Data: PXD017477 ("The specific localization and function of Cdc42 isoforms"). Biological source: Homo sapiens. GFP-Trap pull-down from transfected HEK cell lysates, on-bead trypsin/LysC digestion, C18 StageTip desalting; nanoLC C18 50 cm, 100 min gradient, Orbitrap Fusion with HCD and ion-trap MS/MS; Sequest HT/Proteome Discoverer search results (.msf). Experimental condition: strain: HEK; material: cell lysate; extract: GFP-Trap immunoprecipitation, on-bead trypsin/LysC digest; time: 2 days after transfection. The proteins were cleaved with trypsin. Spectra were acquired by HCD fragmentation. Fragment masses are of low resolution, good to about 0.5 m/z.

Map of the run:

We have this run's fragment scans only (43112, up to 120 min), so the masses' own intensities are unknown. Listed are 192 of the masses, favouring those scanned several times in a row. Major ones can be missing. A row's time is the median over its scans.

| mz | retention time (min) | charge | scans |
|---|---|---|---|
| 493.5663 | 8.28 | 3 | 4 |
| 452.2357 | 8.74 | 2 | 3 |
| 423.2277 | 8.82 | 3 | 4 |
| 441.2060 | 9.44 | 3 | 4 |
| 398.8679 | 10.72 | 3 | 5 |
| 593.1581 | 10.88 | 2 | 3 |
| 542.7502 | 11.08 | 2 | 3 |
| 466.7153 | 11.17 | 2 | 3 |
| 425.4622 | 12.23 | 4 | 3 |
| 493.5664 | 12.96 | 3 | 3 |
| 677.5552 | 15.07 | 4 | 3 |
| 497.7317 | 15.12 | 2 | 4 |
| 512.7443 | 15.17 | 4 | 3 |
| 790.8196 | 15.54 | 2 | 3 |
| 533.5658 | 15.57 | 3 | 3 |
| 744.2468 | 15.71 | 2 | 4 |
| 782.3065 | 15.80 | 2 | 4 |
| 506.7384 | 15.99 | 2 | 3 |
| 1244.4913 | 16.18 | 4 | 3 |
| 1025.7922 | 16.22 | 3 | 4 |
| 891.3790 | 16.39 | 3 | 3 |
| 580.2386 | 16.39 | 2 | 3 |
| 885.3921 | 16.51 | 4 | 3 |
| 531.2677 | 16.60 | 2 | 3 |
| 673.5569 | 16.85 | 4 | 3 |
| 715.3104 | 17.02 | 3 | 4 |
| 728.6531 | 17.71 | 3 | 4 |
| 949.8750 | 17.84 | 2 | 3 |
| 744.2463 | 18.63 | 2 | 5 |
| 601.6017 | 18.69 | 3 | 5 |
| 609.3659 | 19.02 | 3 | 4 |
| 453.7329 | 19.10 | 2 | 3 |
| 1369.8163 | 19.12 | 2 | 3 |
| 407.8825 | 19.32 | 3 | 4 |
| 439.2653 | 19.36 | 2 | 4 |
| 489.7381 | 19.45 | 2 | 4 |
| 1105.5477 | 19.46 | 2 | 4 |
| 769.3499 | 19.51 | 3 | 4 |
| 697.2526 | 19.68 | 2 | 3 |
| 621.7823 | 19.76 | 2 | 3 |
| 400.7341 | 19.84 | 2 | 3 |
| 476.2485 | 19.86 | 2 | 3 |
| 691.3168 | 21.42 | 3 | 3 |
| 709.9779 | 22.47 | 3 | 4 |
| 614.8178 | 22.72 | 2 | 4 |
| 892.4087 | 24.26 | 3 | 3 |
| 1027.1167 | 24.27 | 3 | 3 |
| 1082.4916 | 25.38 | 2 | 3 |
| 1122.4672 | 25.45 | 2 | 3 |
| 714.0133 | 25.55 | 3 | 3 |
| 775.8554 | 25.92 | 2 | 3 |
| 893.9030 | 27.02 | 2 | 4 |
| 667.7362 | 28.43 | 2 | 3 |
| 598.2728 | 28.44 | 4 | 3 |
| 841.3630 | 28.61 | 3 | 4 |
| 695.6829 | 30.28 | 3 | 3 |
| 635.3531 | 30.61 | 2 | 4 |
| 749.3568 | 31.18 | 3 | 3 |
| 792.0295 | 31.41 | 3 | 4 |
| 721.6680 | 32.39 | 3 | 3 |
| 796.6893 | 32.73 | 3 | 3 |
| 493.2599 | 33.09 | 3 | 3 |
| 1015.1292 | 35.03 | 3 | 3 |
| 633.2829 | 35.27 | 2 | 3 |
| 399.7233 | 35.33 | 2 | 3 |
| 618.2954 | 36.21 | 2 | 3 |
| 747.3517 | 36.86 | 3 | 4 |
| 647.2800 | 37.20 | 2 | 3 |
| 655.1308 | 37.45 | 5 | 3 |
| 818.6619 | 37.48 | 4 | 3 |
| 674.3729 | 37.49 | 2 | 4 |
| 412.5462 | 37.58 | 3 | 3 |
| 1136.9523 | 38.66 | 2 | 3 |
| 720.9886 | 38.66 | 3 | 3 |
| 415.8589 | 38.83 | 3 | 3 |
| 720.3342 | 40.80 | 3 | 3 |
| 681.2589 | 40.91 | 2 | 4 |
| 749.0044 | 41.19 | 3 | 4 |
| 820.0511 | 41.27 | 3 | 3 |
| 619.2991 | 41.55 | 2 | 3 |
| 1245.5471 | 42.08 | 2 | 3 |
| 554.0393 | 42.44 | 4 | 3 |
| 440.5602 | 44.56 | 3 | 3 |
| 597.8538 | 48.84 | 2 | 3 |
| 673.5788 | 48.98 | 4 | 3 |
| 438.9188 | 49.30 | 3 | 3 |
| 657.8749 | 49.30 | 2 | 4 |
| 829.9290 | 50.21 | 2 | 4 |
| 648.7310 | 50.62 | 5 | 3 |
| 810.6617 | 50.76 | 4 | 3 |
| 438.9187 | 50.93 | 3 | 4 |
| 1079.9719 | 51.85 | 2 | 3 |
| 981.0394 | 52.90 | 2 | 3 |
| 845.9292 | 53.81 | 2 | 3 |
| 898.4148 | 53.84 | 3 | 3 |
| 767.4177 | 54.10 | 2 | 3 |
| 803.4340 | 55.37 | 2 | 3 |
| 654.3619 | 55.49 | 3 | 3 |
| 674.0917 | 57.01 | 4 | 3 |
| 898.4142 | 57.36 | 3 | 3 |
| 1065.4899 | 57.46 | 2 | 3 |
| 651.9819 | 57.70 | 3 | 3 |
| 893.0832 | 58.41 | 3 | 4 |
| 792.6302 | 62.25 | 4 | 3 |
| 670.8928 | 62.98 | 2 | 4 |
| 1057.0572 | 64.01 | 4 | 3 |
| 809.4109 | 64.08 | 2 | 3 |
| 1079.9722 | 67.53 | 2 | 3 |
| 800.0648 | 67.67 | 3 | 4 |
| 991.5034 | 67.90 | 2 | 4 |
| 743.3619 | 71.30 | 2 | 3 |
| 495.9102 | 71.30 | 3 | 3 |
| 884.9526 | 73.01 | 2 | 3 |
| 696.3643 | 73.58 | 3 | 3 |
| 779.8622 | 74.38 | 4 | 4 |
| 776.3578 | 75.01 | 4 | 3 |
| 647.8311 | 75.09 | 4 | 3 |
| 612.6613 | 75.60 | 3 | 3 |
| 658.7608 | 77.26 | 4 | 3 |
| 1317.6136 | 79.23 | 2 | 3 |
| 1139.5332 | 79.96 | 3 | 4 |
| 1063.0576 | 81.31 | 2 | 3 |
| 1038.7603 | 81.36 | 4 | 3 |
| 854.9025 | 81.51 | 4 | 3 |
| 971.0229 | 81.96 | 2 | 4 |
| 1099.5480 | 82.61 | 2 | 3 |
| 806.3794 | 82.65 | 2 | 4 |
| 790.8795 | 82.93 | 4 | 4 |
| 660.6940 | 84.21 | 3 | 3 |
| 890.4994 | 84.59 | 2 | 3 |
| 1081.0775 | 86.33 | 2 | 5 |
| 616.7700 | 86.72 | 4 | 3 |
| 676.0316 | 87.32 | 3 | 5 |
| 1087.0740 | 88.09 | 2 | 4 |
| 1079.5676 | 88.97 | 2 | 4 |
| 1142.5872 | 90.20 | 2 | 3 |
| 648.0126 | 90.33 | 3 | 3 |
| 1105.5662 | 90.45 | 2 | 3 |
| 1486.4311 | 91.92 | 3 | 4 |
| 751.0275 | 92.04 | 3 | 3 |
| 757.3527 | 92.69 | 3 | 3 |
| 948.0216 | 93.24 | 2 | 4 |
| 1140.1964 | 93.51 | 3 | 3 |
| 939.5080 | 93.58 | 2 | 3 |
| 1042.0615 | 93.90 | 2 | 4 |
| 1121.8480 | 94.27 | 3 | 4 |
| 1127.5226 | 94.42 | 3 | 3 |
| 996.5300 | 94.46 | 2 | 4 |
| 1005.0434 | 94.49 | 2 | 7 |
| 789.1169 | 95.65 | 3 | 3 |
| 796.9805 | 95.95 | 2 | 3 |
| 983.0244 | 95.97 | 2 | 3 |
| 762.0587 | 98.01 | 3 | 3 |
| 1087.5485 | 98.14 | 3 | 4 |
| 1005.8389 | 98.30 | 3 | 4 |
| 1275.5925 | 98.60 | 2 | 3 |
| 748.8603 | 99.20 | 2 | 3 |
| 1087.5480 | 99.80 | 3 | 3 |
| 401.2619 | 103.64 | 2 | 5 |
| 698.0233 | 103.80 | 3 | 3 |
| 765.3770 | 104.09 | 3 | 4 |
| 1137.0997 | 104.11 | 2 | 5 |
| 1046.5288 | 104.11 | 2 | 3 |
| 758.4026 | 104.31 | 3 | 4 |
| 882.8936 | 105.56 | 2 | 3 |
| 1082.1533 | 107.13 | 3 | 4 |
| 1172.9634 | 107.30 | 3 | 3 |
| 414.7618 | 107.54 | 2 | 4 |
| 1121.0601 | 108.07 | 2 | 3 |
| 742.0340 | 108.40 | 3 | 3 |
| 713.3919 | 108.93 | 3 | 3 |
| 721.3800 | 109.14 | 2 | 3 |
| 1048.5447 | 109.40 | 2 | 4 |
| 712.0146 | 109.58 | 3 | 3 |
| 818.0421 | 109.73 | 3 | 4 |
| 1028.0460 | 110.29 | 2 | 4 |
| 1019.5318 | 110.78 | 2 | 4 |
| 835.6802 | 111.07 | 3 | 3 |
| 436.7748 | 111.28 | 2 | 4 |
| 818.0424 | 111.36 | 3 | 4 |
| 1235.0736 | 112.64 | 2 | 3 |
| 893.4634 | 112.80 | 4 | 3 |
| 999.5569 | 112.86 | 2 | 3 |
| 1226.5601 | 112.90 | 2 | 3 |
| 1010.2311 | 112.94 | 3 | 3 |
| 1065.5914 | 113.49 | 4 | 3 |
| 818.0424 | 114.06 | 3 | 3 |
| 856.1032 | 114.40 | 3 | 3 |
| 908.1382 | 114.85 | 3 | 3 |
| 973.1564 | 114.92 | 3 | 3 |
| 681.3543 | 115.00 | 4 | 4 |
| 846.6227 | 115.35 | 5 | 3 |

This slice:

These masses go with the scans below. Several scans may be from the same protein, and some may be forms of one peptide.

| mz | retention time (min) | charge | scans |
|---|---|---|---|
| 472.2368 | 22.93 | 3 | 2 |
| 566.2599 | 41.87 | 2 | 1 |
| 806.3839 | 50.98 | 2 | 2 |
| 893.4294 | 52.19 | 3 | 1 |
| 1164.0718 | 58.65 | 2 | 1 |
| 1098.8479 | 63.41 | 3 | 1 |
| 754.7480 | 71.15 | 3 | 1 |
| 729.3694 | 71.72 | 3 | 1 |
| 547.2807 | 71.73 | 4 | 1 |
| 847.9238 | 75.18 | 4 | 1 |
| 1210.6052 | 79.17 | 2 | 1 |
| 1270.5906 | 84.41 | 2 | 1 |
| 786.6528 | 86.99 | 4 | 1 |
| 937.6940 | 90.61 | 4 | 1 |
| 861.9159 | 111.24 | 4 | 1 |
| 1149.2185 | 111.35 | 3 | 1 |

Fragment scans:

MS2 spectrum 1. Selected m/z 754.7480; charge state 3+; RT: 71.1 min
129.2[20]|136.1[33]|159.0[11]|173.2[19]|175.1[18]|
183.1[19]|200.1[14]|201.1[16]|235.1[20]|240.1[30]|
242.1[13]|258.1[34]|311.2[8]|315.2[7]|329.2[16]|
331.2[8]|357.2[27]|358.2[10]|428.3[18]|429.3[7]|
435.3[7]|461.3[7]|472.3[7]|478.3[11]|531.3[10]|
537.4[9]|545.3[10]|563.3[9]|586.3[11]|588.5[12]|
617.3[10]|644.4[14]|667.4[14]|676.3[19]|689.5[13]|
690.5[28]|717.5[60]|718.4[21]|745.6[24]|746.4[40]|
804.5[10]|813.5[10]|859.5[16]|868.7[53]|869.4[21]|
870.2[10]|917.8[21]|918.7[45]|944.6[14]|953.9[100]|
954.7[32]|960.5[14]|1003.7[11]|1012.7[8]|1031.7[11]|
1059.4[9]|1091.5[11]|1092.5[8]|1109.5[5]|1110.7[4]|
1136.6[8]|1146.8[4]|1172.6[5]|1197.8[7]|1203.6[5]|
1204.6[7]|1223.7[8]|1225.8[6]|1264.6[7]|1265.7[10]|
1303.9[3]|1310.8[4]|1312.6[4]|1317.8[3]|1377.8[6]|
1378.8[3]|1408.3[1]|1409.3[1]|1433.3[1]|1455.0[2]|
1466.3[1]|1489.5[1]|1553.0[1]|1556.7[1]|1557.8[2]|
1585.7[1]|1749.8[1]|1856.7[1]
Best match: QYRPLDPLVPMPPPRSSRR
How sure: about even, 55%
Alternatives: another sequence or form (about even, 45%)
Peaks accounted for: 175.1 = y_1+, 331.2 = y_2+, 428.3 = y_7++, 745.6 = y_13++, 859.5 = y_15++, 545.3 = b_4+, 1310.8 = b_11+, 644.4 = y_5-NH3+, 136.1 = immonium Y

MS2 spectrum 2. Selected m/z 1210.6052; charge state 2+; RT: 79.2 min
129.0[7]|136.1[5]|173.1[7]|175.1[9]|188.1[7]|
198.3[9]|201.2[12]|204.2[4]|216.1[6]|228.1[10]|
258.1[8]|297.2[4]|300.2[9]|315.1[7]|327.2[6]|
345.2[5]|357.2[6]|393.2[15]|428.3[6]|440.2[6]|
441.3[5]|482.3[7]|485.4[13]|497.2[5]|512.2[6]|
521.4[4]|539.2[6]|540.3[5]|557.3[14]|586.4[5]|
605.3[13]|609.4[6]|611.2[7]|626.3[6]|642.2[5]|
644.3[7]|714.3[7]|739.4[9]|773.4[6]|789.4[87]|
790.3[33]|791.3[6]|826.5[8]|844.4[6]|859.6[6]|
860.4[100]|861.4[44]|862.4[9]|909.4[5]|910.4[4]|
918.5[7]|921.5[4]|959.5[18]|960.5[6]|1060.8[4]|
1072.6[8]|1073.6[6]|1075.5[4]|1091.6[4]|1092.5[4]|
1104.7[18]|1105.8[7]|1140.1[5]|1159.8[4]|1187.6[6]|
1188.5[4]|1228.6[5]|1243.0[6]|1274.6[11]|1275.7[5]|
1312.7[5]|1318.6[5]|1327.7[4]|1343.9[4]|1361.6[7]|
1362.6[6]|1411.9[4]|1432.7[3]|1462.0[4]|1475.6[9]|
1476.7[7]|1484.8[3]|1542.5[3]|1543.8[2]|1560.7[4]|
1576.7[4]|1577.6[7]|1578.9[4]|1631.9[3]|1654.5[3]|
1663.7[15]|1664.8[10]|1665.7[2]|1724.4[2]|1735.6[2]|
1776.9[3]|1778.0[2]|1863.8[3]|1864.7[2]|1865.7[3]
Best match: no reliable match

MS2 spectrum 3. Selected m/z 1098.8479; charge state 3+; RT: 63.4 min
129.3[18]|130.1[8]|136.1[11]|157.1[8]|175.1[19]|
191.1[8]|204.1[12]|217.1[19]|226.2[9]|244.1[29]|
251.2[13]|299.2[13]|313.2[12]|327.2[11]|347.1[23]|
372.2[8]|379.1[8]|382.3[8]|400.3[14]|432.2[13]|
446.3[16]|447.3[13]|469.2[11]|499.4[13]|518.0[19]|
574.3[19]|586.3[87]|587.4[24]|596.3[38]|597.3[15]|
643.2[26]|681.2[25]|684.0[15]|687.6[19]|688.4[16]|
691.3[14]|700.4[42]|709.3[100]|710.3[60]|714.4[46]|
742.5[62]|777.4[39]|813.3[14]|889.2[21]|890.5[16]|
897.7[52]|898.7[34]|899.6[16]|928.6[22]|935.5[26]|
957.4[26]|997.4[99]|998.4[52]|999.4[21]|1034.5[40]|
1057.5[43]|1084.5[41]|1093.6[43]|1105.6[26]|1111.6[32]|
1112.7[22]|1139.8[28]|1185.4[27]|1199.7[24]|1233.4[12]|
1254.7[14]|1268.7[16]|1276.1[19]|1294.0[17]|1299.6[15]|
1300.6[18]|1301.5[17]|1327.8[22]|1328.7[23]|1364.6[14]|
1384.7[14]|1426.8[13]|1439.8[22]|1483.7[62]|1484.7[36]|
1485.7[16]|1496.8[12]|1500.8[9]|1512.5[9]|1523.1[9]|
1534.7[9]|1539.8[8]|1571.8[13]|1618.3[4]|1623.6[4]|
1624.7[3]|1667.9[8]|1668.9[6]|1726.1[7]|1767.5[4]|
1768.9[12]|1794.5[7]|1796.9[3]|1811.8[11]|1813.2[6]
Best match: HLDMVLPEVASSCGPSTSPSNTSPEAGPSSQPK
How sure: highly likely, 90%
Peaks accounted for: 244.1 = y_2+, 372.2 = y_3+, 643.2 = y_6+, 700.4 = y_7+, 997.4 = y_10+, 499.4 = y_10++, 1084.5 = y_11+, 1185.4 = y_12+, 1299.6 = y_13+, 1483.7 = y_15+, 742.5 = y_15++, 928.6 = y_19++, 957.4 = y_20++, 1294.0 = y_27++, 1523.1 = y_31++, 251.2 = b_2+, 596.3 = b_5+, 709.3 = b_6+, 935.5 = b_8+, 1034.5 = b_9+, 518.0 = b_9++, 1105.6 = b_10+, 1439.8 = b_14+, 1623.6 = b_16+, 1811.8 = b_18+, 691.3 = b_6-H2O+, 1364.6 = b_13-H2O+, 469.2 = a_4+, 597.3 = b_5+ isotope, 710.3 = b_6+ isotope, 1484.7 = y_15+ isotope, 1624.7 = b_16+ isotope

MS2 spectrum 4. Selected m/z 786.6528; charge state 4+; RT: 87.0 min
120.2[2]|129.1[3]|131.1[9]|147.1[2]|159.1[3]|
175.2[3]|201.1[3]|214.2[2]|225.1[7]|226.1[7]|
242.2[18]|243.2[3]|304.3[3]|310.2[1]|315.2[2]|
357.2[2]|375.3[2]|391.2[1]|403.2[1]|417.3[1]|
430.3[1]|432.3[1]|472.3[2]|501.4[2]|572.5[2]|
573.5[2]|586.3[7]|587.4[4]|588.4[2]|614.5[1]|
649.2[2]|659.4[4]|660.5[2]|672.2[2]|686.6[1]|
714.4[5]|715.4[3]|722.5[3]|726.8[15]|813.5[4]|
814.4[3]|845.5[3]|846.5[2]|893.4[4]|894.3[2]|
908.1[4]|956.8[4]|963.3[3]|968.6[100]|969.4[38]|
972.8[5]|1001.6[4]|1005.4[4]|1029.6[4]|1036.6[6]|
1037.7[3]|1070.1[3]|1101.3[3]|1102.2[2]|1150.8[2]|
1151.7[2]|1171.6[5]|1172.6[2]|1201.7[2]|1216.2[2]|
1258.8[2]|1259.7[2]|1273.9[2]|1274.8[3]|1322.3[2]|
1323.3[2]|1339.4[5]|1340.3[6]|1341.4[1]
Best match: IQPQMDMVEKESGDREALQLWSALQLK
How sure: almost certain, 99%
Peaks accounted for: 147.1 = y_1+, 572.5 = y_5+, 659.4 = y_6+, 845.5 = y_7+, 908.1 = y_16++, 1036.6 = y_18++, 1101.3 = y_19++, 1273.9 = y_22++, 1339.4 = y_23++, 968.6 = y_25+++, 242.2 = b_2+, 1029.6 = b_18++, 1322.3 = b_23++, 129.1 = y_1-H2O+, 214.2 = a_2+, 159.1 = immonium W, 660.5 = y_6+ isotope

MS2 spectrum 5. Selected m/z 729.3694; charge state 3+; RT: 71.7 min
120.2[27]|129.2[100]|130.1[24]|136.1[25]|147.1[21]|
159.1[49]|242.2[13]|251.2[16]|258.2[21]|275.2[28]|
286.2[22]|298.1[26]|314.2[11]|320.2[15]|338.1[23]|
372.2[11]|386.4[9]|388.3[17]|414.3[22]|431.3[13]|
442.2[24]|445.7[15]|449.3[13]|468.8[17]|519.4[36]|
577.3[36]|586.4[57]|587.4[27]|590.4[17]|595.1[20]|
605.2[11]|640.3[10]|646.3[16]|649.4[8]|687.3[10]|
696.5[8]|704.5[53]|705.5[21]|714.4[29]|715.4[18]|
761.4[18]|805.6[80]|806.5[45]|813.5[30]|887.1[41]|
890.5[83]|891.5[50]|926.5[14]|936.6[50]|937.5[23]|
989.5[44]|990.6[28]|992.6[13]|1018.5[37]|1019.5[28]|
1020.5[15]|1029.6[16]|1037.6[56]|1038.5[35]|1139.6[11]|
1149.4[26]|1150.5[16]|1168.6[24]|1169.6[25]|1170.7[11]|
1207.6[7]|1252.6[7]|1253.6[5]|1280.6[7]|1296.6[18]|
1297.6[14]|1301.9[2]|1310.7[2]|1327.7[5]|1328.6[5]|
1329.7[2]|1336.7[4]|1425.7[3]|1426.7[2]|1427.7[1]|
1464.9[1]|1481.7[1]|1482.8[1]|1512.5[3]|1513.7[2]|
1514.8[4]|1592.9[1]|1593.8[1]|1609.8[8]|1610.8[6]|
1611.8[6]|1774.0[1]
Best match: KWVYPSEQMFWNAMLKK
How sure: almost certain, 99%
Peaks accounted for: 147.1 = y_1+, 275.2 = y_2+, 388.3 = y_3+, 519.4 = y_4+, 590.4 = y_5+, 704.5 = y_6+, 1037.6 = y_8+, 1168.6 = y_9+, 1425.7 = y_11+, 1609.8 = y_13+, 805.6 = y_13++, 887.1 = y_14++, 936.6 = y_15++, 1029.6 = y_16++, 414.3 = b_3+, 577.3 = b_4+, 761.4 = b_6+, 1018.5 = b_8+, 1149.4 = b_9+, 129.2 = y_1-H2O+, 258.2 = y_2-NH3+, 298.1 = b_2-NH3+, 445.7 = b_7++ or y_7++, 890.5 = y_7+ or b_7+, 1296.6 = b_10+ or y_10+, 120.2 = immonium F, 136.1 = immonium Y, 159.1 = immonium W, 705.5 = y_6+ isotope, 1019.5 = b_8+ isotope, 1038.5 = y_8+ isotope, 1150.5 = b_9+ isotope, 1426.7 = y_11+ isotope, 1610.8 = y_13+ isotope

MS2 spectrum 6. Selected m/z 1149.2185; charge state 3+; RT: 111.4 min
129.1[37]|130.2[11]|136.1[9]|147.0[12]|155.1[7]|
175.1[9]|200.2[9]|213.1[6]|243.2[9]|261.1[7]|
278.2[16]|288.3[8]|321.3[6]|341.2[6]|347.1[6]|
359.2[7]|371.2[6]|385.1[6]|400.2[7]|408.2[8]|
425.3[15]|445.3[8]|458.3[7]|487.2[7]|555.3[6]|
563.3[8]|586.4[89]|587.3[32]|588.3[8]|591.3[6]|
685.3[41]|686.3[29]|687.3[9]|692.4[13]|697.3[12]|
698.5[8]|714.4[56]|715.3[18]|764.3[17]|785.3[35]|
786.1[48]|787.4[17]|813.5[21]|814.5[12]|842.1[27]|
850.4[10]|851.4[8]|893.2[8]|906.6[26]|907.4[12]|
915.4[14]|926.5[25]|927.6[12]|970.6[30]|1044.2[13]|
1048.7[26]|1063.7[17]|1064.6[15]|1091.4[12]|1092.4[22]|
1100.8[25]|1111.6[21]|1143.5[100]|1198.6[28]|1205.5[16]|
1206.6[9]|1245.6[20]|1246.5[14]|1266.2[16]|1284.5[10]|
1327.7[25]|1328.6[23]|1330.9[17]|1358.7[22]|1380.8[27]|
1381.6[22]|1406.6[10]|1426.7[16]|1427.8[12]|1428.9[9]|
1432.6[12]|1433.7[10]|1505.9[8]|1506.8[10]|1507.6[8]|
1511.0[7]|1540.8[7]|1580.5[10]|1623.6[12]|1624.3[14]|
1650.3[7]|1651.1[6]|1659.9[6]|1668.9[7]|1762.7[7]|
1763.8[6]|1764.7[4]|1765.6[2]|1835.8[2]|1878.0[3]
Best match: KASFEEASNQLINHIEQFLDTNETPYFMK via the M+1 peak
How sure: about even, 60%
Alternatives: KASFEEASNQLINHIEQ[Deamidated]FLDTNETPYFMK (less likely, 15%); KASFEEASNQLINHIEQFLDTN[Deamidated]ETPYFMK (less likely, 5%); another sequence or form (less likely, 20%)
Peaks accounted for (best match): 147.0 = y_1+, 278.2 = y_2+, 425.3 = y_3+, 213.1 = y_3++, 588.3 = y_4+, 685.3 = y_5+, 915.4 = y_7+, 458.3 = y_7++, 1245.6 = y_10+, 1358.7 = y_11+, 1762.7 = y_14+, 1623.6 = y_27++, 200.2 = b_2+, 563.3 = b_5+, 692.4 = b_6+, 347.1 = b_6++, 850.4 = b_8+, 1092.4 = b_10+, 1205.5 = b_11+, 842.1 = b_15++, 906.6 = b_16++, 970.6 = b_17++, 1044.2 = b_18++, 1100.8 = b_19++, 1380.8 = b_24++, 1511.0 = b_26++, 129.1 = y_1-H2O+, 261.1 = y_2-NH3+, 408.2 = y_3-NH3+, 1111.6 = y_18-H2O++, 785.3 = b_14++ or y_19+++, 1432.6 = b_13+ or y_24-H2O++, 136.1 = immonium Y, 1206.6 = b_11+ isotope, 1246.5 = y_10+ isotope, 1763.8 = y_14+ isotope

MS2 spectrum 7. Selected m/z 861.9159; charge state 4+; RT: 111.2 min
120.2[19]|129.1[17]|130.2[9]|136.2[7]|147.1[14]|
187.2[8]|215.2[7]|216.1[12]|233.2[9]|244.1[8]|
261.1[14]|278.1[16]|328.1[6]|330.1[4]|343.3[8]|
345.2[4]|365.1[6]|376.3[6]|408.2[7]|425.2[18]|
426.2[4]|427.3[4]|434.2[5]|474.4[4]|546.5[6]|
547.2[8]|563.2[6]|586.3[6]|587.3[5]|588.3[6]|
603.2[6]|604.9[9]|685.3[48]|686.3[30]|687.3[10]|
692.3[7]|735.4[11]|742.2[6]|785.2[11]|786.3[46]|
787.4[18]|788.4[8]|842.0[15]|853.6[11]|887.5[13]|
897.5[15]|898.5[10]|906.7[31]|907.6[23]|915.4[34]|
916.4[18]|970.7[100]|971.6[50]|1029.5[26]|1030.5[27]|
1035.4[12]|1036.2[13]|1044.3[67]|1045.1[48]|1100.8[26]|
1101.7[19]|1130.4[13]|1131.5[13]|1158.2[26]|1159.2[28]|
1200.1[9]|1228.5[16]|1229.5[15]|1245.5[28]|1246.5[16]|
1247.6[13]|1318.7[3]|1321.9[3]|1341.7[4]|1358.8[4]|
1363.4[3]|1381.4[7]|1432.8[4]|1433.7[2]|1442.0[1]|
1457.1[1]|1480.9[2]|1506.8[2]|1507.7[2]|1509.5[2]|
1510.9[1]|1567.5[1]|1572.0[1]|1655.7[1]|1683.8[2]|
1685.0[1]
Best match: KASFEEASNQLINHIEQFLDTNETPYFMK
How sure: almost certain, 99%
Peaks accounted for: 147.1 = y_1+, 278.1 = y_2+, 425.2 = y_3+, 588.3 = y_4+, 685.3 = y_5+, 343.3 = y_5++, 786.3 = y_6+, 915.4 = y_7+, 1029.5 = y_8+, 1130.4 = y_9+, 1245.5 = y_10+, 434.2 = b_4+, 563.2 = b_5+, 692.3 = b_6+, 603.2 = b_11++, 1318.7 = b_12+, 842.0 = b_15++, 906.7 = b_16++, 604.9 = b_16+++, 970.7 = b_17++, 1044.3 = b_18++, 1158.2 = b_20++, 129.1 = y_1-H2O+, 261.1 = y_2-NH3+, 408.2 = y_3-NH3+, 1228.5 = y_10-NH3+, 735.4 = a_7+, 785.2 = y_19+++ or b_14++, 897.5 = b_16-H2O++ or y_7-H2O+, 1035.4 = b_18-NH3++ or b_18-H2O++, 120.2 = immonium F, 136.2 = immonium Y, 426.2 = y_3+ isotope, 787.4 = y_6+ isotope, 916.4 = y_7+ isotope, 1229.5 = y_10-NH3+ isotope, 1246.5 = y_10+ isotope

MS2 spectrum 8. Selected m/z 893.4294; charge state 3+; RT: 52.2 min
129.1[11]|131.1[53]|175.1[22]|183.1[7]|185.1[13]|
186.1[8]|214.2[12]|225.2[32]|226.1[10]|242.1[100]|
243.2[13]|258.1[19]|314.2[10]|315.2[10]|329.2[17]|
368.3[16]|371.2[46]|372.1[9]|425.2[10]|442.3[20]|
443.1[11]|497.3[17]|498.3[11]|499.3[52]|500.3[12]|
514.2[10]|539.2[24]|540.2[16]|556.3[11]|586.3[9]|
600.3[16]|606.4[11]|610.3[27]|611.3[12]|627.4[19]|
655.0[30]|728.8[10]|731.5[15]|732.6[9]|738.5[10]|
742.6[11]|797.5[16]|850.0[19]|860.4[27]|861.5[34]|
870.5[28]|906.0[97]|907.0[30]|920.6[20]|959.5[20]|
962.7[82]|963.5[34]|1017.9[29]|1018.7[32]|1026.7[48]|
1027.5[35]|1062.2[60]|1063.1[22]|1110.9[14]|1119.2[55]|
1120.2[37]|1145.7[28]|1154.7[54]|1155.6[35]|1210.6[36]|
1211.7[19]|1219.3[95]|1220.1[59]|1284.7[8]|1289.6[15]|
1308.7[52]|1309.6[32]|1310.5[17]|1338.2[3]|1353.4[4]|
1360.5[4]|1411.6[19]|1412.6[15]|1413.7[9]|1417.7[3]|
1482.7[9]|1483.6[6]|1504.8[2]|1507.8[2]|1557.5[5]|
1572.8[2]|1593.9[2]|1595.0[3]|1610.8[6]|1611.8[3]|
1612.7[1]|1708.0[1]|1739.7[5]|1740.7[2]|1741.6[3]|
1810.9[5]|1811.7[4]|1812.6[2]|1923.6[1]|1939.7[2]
Best match: LQEANAQLAEQACPHDVEMTPVQR
How sure: highly likely, 90%
Peaks accounted for: 175.1 = y_1+, 499.3 = y_4+, 600.3 = y_5+, 731.5 = y_6+, 860.4 = y_7+, 959.5 = y_8+, 606.4 = y_10++, 1308.7 = y_11+, 655.0 = y_11++, 1411.6 = y_12+, 1482.7 = y_13+, 1610.8 = y_14+, 1739.7 = y_15+, 870.5 = y_15++, 1810.9 = y_16+, 906.0 = y_16++, 962.7 = y_17++, 1026.7 = y_18++, 1062.2 = y_19++, 1119.2 = y_20++, 1154.7 = y_21++, 1219.3 = y_22++, 242.1 = b_2+, 371.2 = b_3+, 442.3 = b_4+, 556.3 = b_5+, 627.4 = b_6+, 314.2 = b_6++, 1145.7 = y_21-H2O++, 225.2 = b_2-NH3+, 425.2 = b_4-NH3+, 539.2 = b_5-NH3+, 610.3 = b_6-NH3+, 214.2 = a_2+, 372.1 = b_3+ isotope, 500.3 = y_4+ isotope, 611.3 = b_6-NH3+ isotope, 732.6 = y_6+ isotope, 1309.6 = y_11+ isotope, 1412.6 = y_12+ isotope, 1483.6 = y_13+ isotope, 1611.8 = y_14+ isotope, 1740.7 = y_15+ isotope, 1811.7 = y_16+ isotope

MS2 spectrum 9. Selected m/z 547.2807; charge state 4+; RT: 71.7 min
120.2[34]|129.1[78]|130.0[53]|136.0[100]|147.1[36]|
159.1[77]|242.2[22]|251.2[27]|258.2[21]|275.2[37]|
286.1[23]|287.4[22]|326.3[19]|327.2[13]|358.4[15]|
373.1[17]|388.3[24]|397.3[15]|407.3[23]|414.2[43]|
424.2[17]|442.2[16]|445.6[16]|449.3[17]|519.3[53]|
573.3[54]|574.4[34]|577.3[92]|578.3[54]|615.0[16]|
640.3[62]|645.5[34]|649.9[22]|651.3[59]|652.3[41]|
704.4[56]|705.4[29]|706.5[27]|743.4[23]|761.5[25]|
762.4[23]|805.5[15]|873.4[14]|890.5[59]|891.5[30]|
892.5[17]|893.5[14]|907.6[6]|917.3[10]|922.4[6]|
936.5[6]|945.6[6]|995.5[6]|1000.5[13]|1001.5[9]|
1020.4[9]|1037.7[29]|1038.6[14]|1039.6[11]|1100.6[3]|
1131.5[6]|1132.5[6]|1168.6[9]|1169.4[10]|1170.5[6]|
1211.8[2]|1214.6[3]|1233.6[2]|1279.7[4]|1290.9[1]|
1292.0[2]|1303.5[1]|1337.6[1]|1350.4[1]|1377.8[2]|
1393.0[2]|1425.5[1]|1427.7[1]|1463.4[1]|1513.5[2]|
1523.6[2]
The same neutral mass as scan 5, at another charge and at about the same time. The peaks in common include scan 5's y_2+, y_3+, y_4+, y_6+, y_8+, y_9+, y_13++ and y_15++.
Best match: KWVYPSEQMFWNAMLKK
How sure: almost certain, 99%
Peaks accounted for: 147.1 = y_1+, 275.2 = y_2+, 388.3 = y_3+, 519.3 = y_4+, 704.4 = y_6+, 1037.7 = y_8+, 1168.6 = y_9+, 805.5 = y_13++, 936.5 = y_15++, 414.2 = b_3+, 577.3 = b_4+, 761.5 = b_6+, 129.1 = y_1-H2O+, 258.2 = y_2-NH3+, 397.3 = b_3-NH3+, 743.4 = b_6-H2O+, 1000.5 = b_8-H2O+, 1131.5 = b_9-H2O+, 1132.5 = b_9-NH3+, 445.6 = b_7++ or y_7++, 873.4 = b_7-NH3+ or y_7-NH3+, 890.5 = y_7+ or b_7+, 1020.4 = b_16++ or y_16-H2O++, 120.2 = immonium F, 136.0 = immonium Y, 159.1 = immonium W, 705.4 = y_6+ isotope, 1001.5 = b_8-H2O+ isotope, 1038.6 = y_8+ isotope

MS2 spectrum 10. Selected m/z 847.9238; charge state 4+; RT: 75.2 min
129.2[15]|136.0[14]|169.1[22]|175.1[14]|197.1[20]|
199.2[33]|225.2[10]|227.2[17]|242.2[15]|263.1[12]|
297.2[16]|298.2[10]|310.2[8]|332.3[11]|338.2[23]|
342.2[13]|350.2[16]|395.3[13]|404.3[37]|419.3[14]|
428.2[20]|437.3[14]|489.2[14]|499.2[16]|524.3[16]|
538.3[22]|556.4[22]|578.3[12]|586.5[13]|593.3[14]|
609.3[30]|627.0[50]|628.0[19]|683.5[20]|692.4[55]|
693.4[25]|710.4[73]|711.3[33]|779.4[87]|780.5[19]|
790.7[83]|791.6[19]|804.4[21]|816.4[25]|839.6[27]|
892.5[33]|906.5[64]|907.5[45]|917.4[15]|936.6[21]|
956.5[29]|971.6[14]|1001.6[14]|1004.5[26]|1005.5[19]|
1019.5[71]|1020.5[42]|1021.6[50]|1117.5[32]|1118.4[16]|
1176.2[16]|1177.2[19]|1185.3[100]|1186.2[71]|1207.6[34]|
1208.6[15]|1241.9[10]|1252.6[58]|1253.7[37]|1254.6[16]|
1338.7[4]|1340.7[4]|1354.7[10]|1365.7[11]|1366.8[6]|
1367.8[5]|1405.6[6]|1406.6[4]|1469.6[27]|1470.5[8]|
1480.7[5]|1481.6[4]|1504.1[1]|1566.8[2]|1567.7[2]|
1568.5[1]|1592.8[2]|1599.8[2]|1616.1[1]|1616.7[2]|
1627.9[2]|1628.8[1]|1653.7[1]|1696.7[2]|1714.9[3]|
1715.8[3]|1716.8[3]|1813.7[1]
Best match: SHGLESVPVLPGSGEAGVSFDLPAQADTLHSANK via the M+1 peak
How sure: more likely than not, 70%
Alternatives: another sequence or form (less likely, 30%)
Peaks accounted for: 332.3 = y_3+, 419.3 = y_4+, 556.4 = y_5+, 956.5 = y_9+, 1252.6 = y_12+, 627.0 = y_12++, 1365.7 = y_13+, 683.5 = y_13++, 1480.7 = y_14+, 1627.9 = y_15+, 1714.9 = y_16+, 971.6 = y_19++, 1185.3 = y_24++, 790.7 = y_24+++, 1241.9 = y_25++, 225.2 = b_2+, 395.3 = b_4+, 524.3 = b_5+, 710.4 = b_7+, 404.3 = b_8++, 906.5 = b_9+, 1019.5 = b_10+, 1117.5 = b_23++, 129.2 = y_1-H2O+, 538.3 = y_5-H2O+, 1176.2 = y_24-H2O++, 593.3 = b_6-H2O+, 692.4 = b_7-H2O+, 1001.6 = b_10-H2O+, 1207.6 = b_25-H2O++, 197.1 = a_2+, 578.3 = y_11++ or b_12-H2O++, 693.4 = b_7-H2O+ isotope, 711.3 = b_7+ isotope, 1020.5 = b_10+ isotope, 1253.7 = y_12+ isotope, 1366.8 = y_13+ isotope, 1481.6 = y_14+ isotope, 1628.8 = y_15+ isotope, 1715.8 = y_16+ isotope

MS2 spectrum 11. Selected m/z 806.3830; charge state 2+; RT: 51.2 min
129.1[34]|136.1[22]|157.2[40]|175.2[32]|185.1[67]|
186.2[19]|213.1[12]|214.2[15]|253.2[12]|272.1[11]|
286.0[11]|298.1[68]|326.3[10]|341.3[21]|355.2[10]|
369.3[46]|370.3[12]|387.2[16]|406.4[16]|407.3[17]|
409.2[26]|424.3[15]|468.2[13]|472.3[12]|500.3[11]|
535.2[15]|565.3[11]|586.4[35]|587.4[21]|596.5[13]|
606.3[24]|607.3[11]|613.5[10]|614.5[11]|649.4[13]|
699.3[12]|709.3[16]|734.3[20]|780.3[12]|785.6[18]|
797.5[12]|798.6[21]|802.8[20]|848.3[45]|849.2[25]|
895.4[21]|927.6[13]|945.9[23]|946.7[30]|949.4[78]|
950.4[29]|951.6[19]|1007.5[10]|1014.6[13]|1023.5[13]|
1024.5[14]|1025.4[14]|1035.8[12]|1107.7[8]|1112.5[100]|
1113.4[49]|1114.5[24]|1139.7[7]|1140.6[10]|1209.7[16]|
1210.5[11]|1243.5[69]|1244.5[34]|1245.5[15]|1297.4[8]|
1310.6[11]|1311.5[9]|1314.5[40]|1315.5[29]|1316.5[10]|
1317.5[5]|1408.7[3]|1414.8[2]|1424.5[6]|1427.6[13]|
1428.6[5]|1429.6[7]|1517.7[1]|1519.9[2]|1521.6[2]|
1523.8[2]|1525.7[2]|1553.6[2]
Best match: ALLAMYTNQAEQCR
How sure: highly likely, 90%
Peaks accounted for: 175.2 = y_1+, 535.2 = y_4+, 606.3 = y_5+, 734.3 = y_6+, 848.3 = y_7+, 949.4 = y_8+, 1112.5 = y_9+, 1243.5 = y_10+, 1314.5 = y_11+, 1427.6 = y_12+, 185.1 = b_2+, 298.1 = b_3+, 369.3 = b_4+, 500.3 = b_5+, 1297.4 = y_11-NH3+, 1523.8 = y_13-NH3+, 157.2 = a_2+, 341.3 = a_4+, 472.3 = a_5+, 797.5 = p-H2O++, 136.1 = immonium Y, 370.3 = b_4+ isotope, 607.3 = y_5+ isotope, 849.2 = y_7+ isotope, 950.4 = y_8+ isotope, 1113.4 = y_9+ isotope, 1244.5 = y_10+ isotope, 1315.5 = y_11+ isotope, 1428.6 = y_12+ isotope

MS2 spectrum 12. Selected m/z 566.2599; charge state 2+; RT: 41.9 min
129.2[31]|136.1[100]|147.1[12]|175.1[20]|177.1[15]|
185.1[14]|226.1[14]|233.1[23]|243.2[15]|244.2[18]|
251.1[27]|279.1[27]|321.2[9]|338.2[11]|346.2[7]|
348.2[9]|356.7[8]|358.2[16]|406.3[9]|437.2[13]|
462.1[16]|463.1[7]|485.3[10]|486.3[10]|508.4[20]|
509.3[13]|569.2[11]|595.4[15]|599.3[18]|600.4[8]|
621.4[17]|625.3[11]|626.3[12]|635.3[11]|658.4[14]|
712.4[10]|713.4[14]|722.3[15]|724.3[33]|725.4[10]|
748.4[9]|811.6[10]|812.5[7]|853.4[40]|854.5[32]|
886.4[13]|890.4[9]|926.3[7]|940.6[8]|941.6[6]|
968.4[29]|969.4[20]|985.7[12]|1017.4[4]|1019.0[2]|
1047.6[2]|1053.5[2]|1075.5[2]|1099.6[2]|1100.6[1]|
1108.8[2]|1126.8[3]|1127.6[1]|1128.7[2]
Best match: YDECLAVYR
How sure: highly likely, 90%
Peaks accounted for: 175.1 = y_1+, 338.2 = y_2+, 437.2 = y_3+, 508.4 = y_4+, 621.4 = y_5+, 724.3 = y_6+, 853.4 = y_7+, 968.4 = y_8+, 279.1 = b_2+, 321.2 = y_2-NH3+, 251.1 = a_2+, 725.4 = y_6+ isotope, 969.4 = y_8+ isotope

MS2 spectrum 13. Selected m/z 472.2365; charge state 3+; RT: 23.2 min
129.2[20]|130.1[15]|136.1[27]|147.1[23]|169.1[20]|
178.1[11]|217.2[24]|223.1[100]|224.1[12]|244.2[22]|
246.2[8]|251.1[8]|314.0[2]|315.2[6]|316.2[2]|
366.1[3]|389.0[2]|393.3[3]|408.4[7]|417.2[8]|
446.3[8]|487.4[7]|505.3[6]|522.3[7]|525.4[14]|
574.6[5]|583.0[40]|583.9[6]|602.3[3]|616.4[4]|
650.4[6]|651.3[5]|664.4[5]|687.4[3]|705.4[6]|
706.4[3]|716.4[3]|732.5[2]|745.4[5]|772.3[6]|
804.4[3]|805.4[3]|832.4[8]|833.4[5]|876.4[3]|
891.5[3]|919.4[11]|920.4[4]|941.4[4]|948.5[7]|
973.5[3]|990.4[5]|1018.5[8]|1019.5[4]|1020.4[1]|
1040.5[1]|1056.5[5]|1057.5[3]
Best match: SYDTDQGRVFVK
How sure: almost certain, 99%
Peaks accounted for: 147.1 = y_1+, 246.2 = y_2+, 393.3 = y_3+, 705.4 = y_6+, 417.2 = y_7++, 948.5 = y_8+, 525.4 = y_9++, 583.0 = y_10++, 664.4 = y_11++, 251.1 = b_2+, 366.1 = b_3+, 129.2 = y_1-H2O+, 223.1 = a_2+, 136.1 = immonium Y, 706.4 = y_6+ isotope

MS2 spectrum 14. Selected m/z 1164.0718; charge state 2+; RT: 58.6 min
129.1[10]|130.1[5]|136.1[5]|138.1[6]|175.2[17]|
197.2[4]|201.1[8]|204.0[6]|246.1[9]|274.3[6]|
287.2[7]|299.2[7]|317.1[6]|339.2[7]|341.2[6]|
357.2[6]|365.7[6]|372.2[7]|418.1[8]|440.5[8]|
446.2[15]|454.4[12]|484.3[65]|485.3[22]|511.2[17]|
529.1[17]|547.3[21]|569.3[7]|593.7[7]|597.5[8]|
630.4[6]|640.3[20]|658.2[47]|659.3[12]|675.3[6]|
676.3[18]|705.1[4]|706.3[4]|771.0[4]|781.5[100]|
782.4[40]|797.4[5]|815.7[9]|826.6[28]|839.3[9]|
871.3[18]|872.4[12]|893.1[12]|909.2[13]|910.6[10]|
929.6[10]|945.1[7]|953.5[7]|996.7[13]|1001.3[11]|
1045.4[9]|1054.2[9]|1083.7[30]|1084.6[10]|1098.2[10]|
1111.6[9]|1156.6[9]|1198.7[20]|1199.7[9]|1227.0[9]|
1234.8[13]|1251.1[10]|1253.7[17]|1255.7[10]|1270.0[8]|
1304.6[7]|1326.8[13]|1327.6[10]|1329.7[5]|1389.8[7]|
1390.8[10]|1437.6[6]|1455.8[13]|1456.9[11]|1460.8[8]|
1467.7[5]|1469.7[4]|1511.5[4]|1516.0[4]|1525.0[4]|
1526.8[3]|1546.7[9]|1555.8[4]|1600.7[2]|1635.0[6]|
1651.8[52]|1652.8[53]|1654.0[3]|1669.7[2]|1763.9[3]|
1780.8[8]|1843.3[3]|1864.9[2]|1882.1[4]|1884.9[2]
Best match: SGTAETEPVEQDSSQPSLPLVR
How sure: almost certain, 99%
Peaks accounted for: 175.2 = y_1+, 274.3 = y_2+, 484.3 = y_4+, 597.5 = y_5+, 781.5 = y_7+, 996.7 = y_9+, 1083.7 = y_10+, 1198.7 = y_11+, 1326.8 = y_12+, 1455.8 = y_13+, 1651.8 = y_15+, 826.6 = y_15++, 1780.8 = y_16+, 1882.1 = y_17+, 246.1 = b_3+, 317.1 = b_4+, 446.2 = b_5+, 547.3 = b_6+, 676.3 = b_7+, 872.4 = b_9+, 1546.7 = b_15+, 1635.0 = y_15-NH3+, 1763.9 = y_16-NH3+, 1864.9 = y_17-NH3+, 299.2 = b_4-H2O+, 529.1 = b_6-H2O+, 658.2 = b_7-H2O+, 418.1 = a_5+, 1111.6 = b_11-H2O+ or y_21-H2O++, 485.3 = y_4+ isotope, 659.3 = b_7-H2O+ isotope, 782.4 = y_7+ isotope, 1084.6 = y_10+ isotope, 1199.7 = y_11+ isotope, 1327.6 = y_12+ isotope, 1456.9 = y_13+ isotope, 1652.8 = y_15+ isotope

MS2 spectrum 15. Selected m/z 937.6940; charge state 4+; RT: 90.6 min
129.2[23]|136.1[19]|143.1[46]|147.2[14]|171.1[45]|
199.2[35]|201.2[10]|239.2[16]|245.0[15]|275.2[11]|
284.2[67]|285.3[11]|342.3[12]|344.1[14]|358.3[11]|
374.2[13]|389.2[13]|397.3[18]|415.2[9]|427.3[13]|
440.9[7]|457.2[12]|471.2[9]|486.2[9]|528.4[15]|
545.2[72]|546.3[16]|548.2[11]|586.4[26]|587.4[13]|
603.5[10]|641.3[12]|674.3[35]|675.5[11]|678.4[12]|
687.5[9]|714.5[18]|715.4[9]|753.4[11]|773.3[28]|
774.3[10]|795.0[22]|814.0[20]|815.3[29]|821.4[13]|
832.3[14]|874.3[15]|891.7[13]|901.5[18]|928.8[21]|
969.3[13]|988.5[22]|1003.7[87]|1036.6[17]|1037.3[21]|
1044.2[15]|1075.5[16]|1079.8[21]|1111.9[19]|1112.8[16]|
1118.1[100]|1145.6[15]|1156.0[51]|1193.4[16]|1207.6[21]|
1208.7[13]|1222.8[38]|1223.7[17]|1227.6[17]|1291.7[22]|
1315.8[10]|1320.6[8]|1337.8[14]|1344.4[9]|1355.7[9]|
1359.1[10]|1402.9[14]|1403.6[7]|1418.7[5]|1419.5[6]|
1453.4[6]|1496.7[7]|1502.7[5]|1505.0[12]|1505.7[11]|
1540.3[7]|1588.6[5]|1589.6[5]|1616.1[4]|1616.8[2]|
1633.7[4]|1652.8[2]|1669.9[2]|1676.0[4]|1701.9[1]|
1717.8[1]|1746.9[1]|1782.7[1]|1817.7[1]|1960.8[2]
Best match: AVLIDEVCTMNDGPHSALYTMMKDQYANYVVQK
How sure: highly likely, 90%
Peaks accounted for: 147.2 = y_1+, 275.2 = y_2+, 374.2 = y_3+, 821.4 = y_7+, 1227.6 = y_10+, 1355.7 = y_11+, 678.4 = y_11++, 1145.6 = y_19++, 1222.8 = y_21++, 1402.9 = y_24++, 1453.4 = y_25++, 969.3 = y_25+++, 1505.0 = y_26++, 1003.7 = y_26+++, 1036.6 = y_27+++, 1079.8 = y_28+++, 1118.1 = y_29+++, 1156.0 = y_30+++, 1193.4 = y_31+++, 171.1 = b_2+, 284.2 = b_3+, 397.3 = b_4+, 199.2 = b_4++, 641.3 = b_6+, 1075.5 = b_10+, 143.1 = a_2+, 136.1 = immonium Y

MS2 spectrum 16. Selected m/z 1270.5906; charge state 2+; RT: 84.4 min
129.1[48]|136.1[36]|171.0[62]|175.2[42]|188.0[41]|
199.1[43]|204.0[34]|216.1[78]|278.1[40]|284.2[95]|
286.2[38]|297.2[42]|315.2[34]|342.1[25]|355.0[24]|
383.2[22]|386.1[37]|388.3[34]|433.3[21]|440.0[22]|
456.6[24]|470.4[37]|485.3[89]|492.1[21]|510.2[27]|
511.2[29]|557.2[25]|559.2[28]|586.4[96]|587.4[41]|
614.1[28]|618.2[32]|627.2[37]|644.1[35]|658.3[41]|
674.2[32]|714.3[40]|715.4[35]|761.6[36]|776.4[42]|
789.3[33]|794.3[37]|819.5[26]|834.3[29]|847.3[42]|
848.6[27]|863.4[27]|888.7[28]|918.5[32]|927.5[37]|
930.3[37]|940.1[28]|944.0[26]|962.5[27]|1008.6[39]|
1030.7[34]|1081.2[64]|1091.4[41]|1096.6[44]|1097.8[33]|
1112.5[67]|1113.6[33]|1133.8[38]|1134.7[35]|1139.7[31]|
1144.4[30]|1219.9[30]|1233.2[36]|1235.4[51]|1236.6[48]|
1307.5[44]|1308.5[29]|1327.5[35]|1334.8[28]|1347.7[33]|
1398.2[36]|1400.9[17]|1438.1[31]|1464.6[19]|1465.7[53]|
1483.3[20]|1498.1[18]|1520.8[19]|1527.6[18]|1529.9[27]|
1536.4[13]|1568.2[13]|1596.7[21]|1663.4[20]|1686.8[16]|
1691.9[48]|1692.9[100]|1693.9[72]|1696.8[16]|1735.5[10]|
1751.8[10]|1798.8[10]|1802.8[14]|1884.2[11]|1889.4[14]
Best match: AVLIDEVCTMNDGPHSALYTMMK via the M+1 peak
How sure: about even, 50%
Alternatives: another sequence or form (about even, 50%)
Peaks accounted for: 278.1 = y_2+, 510.2 = y_4+, 1081.2 = y_9+, 1235.4 = y_11+, 618.2 = y_11++, 1464.6 = y_13+, 1696.8 = y_15+, 171.0 = b_2+, 284.2 = b_3+, 492.1 = y_4-H2O+, 1735.5 = b_17-H2O+, 136.1 = immonium Y, 1236.6 = y_11+ isotope

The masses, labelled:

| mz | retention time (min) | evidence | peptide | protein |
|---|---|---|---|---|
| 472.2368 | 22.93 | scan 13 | SYDTDQGRVFVK | FN3KRP |
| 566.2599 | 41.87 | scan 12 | YDECLAVYR | SRP72 |
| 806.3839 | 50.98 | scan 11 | ALLAMYTNQAEQCR | SRP72 |
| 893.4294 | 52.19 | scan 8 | LQEANAQLAEQACPHDVEMTPVQR | LLGL1 |
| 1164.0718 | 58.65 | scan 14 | SGTAETEPVEQDSSQPSLPLVR | TP53BP1 |
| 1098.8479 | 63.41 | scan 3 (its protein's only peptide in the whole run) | HLDMVLPEVASSCGPSTSPSNTSPEAGPSSQPK | IP6K1 (rests on one peptide) |
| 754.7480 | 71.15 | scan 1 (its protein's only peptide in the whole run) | QYRPLDPLVPMPPPRSSRR (uncertain) | RGL2, if the peptide is right (rests on one peptide) |
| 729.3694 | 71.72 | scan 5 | KWVYPSEQMFWNAMLKK | HCCS |
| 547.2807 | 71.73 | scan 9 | KWVYPSEQMFWNAMLKK | HCCS |
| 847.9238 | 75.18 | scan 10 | SHGLESVPVLPGSGEAGVSFDLPAQADTLHSANK via the M+1 peak (uncertain) | WASHC2A (or a close relative), if the peptide is right |
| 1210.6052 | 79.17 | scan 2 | unknown | - |
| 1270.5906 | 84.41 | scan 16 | AVLIDEVCTMNDGPHSALYTMMK via the M+1 peak (only a guess) | PUM1, if the peptide is right |
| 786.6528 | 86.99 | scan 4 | IQPQMDMVEKESGDREALQLWSALQLK | FN3KRP |
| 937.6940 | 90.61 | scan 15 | AVLIDEVCTMNDGPHSALYTMMKDQYANYVVQK | PUM1 |
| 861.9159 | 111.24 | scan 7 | KASFEEASNQLINHIEQFLDTNETPYFMK | XRCC5 |
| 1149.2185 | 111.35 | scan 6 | KASFEEASNQLINHIEQFLDTNETPYFMK via the M+1 peak (modification uncertain) | XRCC5 |

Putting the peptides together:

- Scans 4 and 13: 2 peptides of Ketosamine-3-kinase (FN3KRP, Q9HA64). These scans cover residues 30-41 and 173-199 of its 309 residues.
- Scans 11 and 12: 2 peptides of Signal recognition particle subunit SRP72 (SRP72, O76094). These scans cover residues 125-133 and 311-324 of its 671 residues.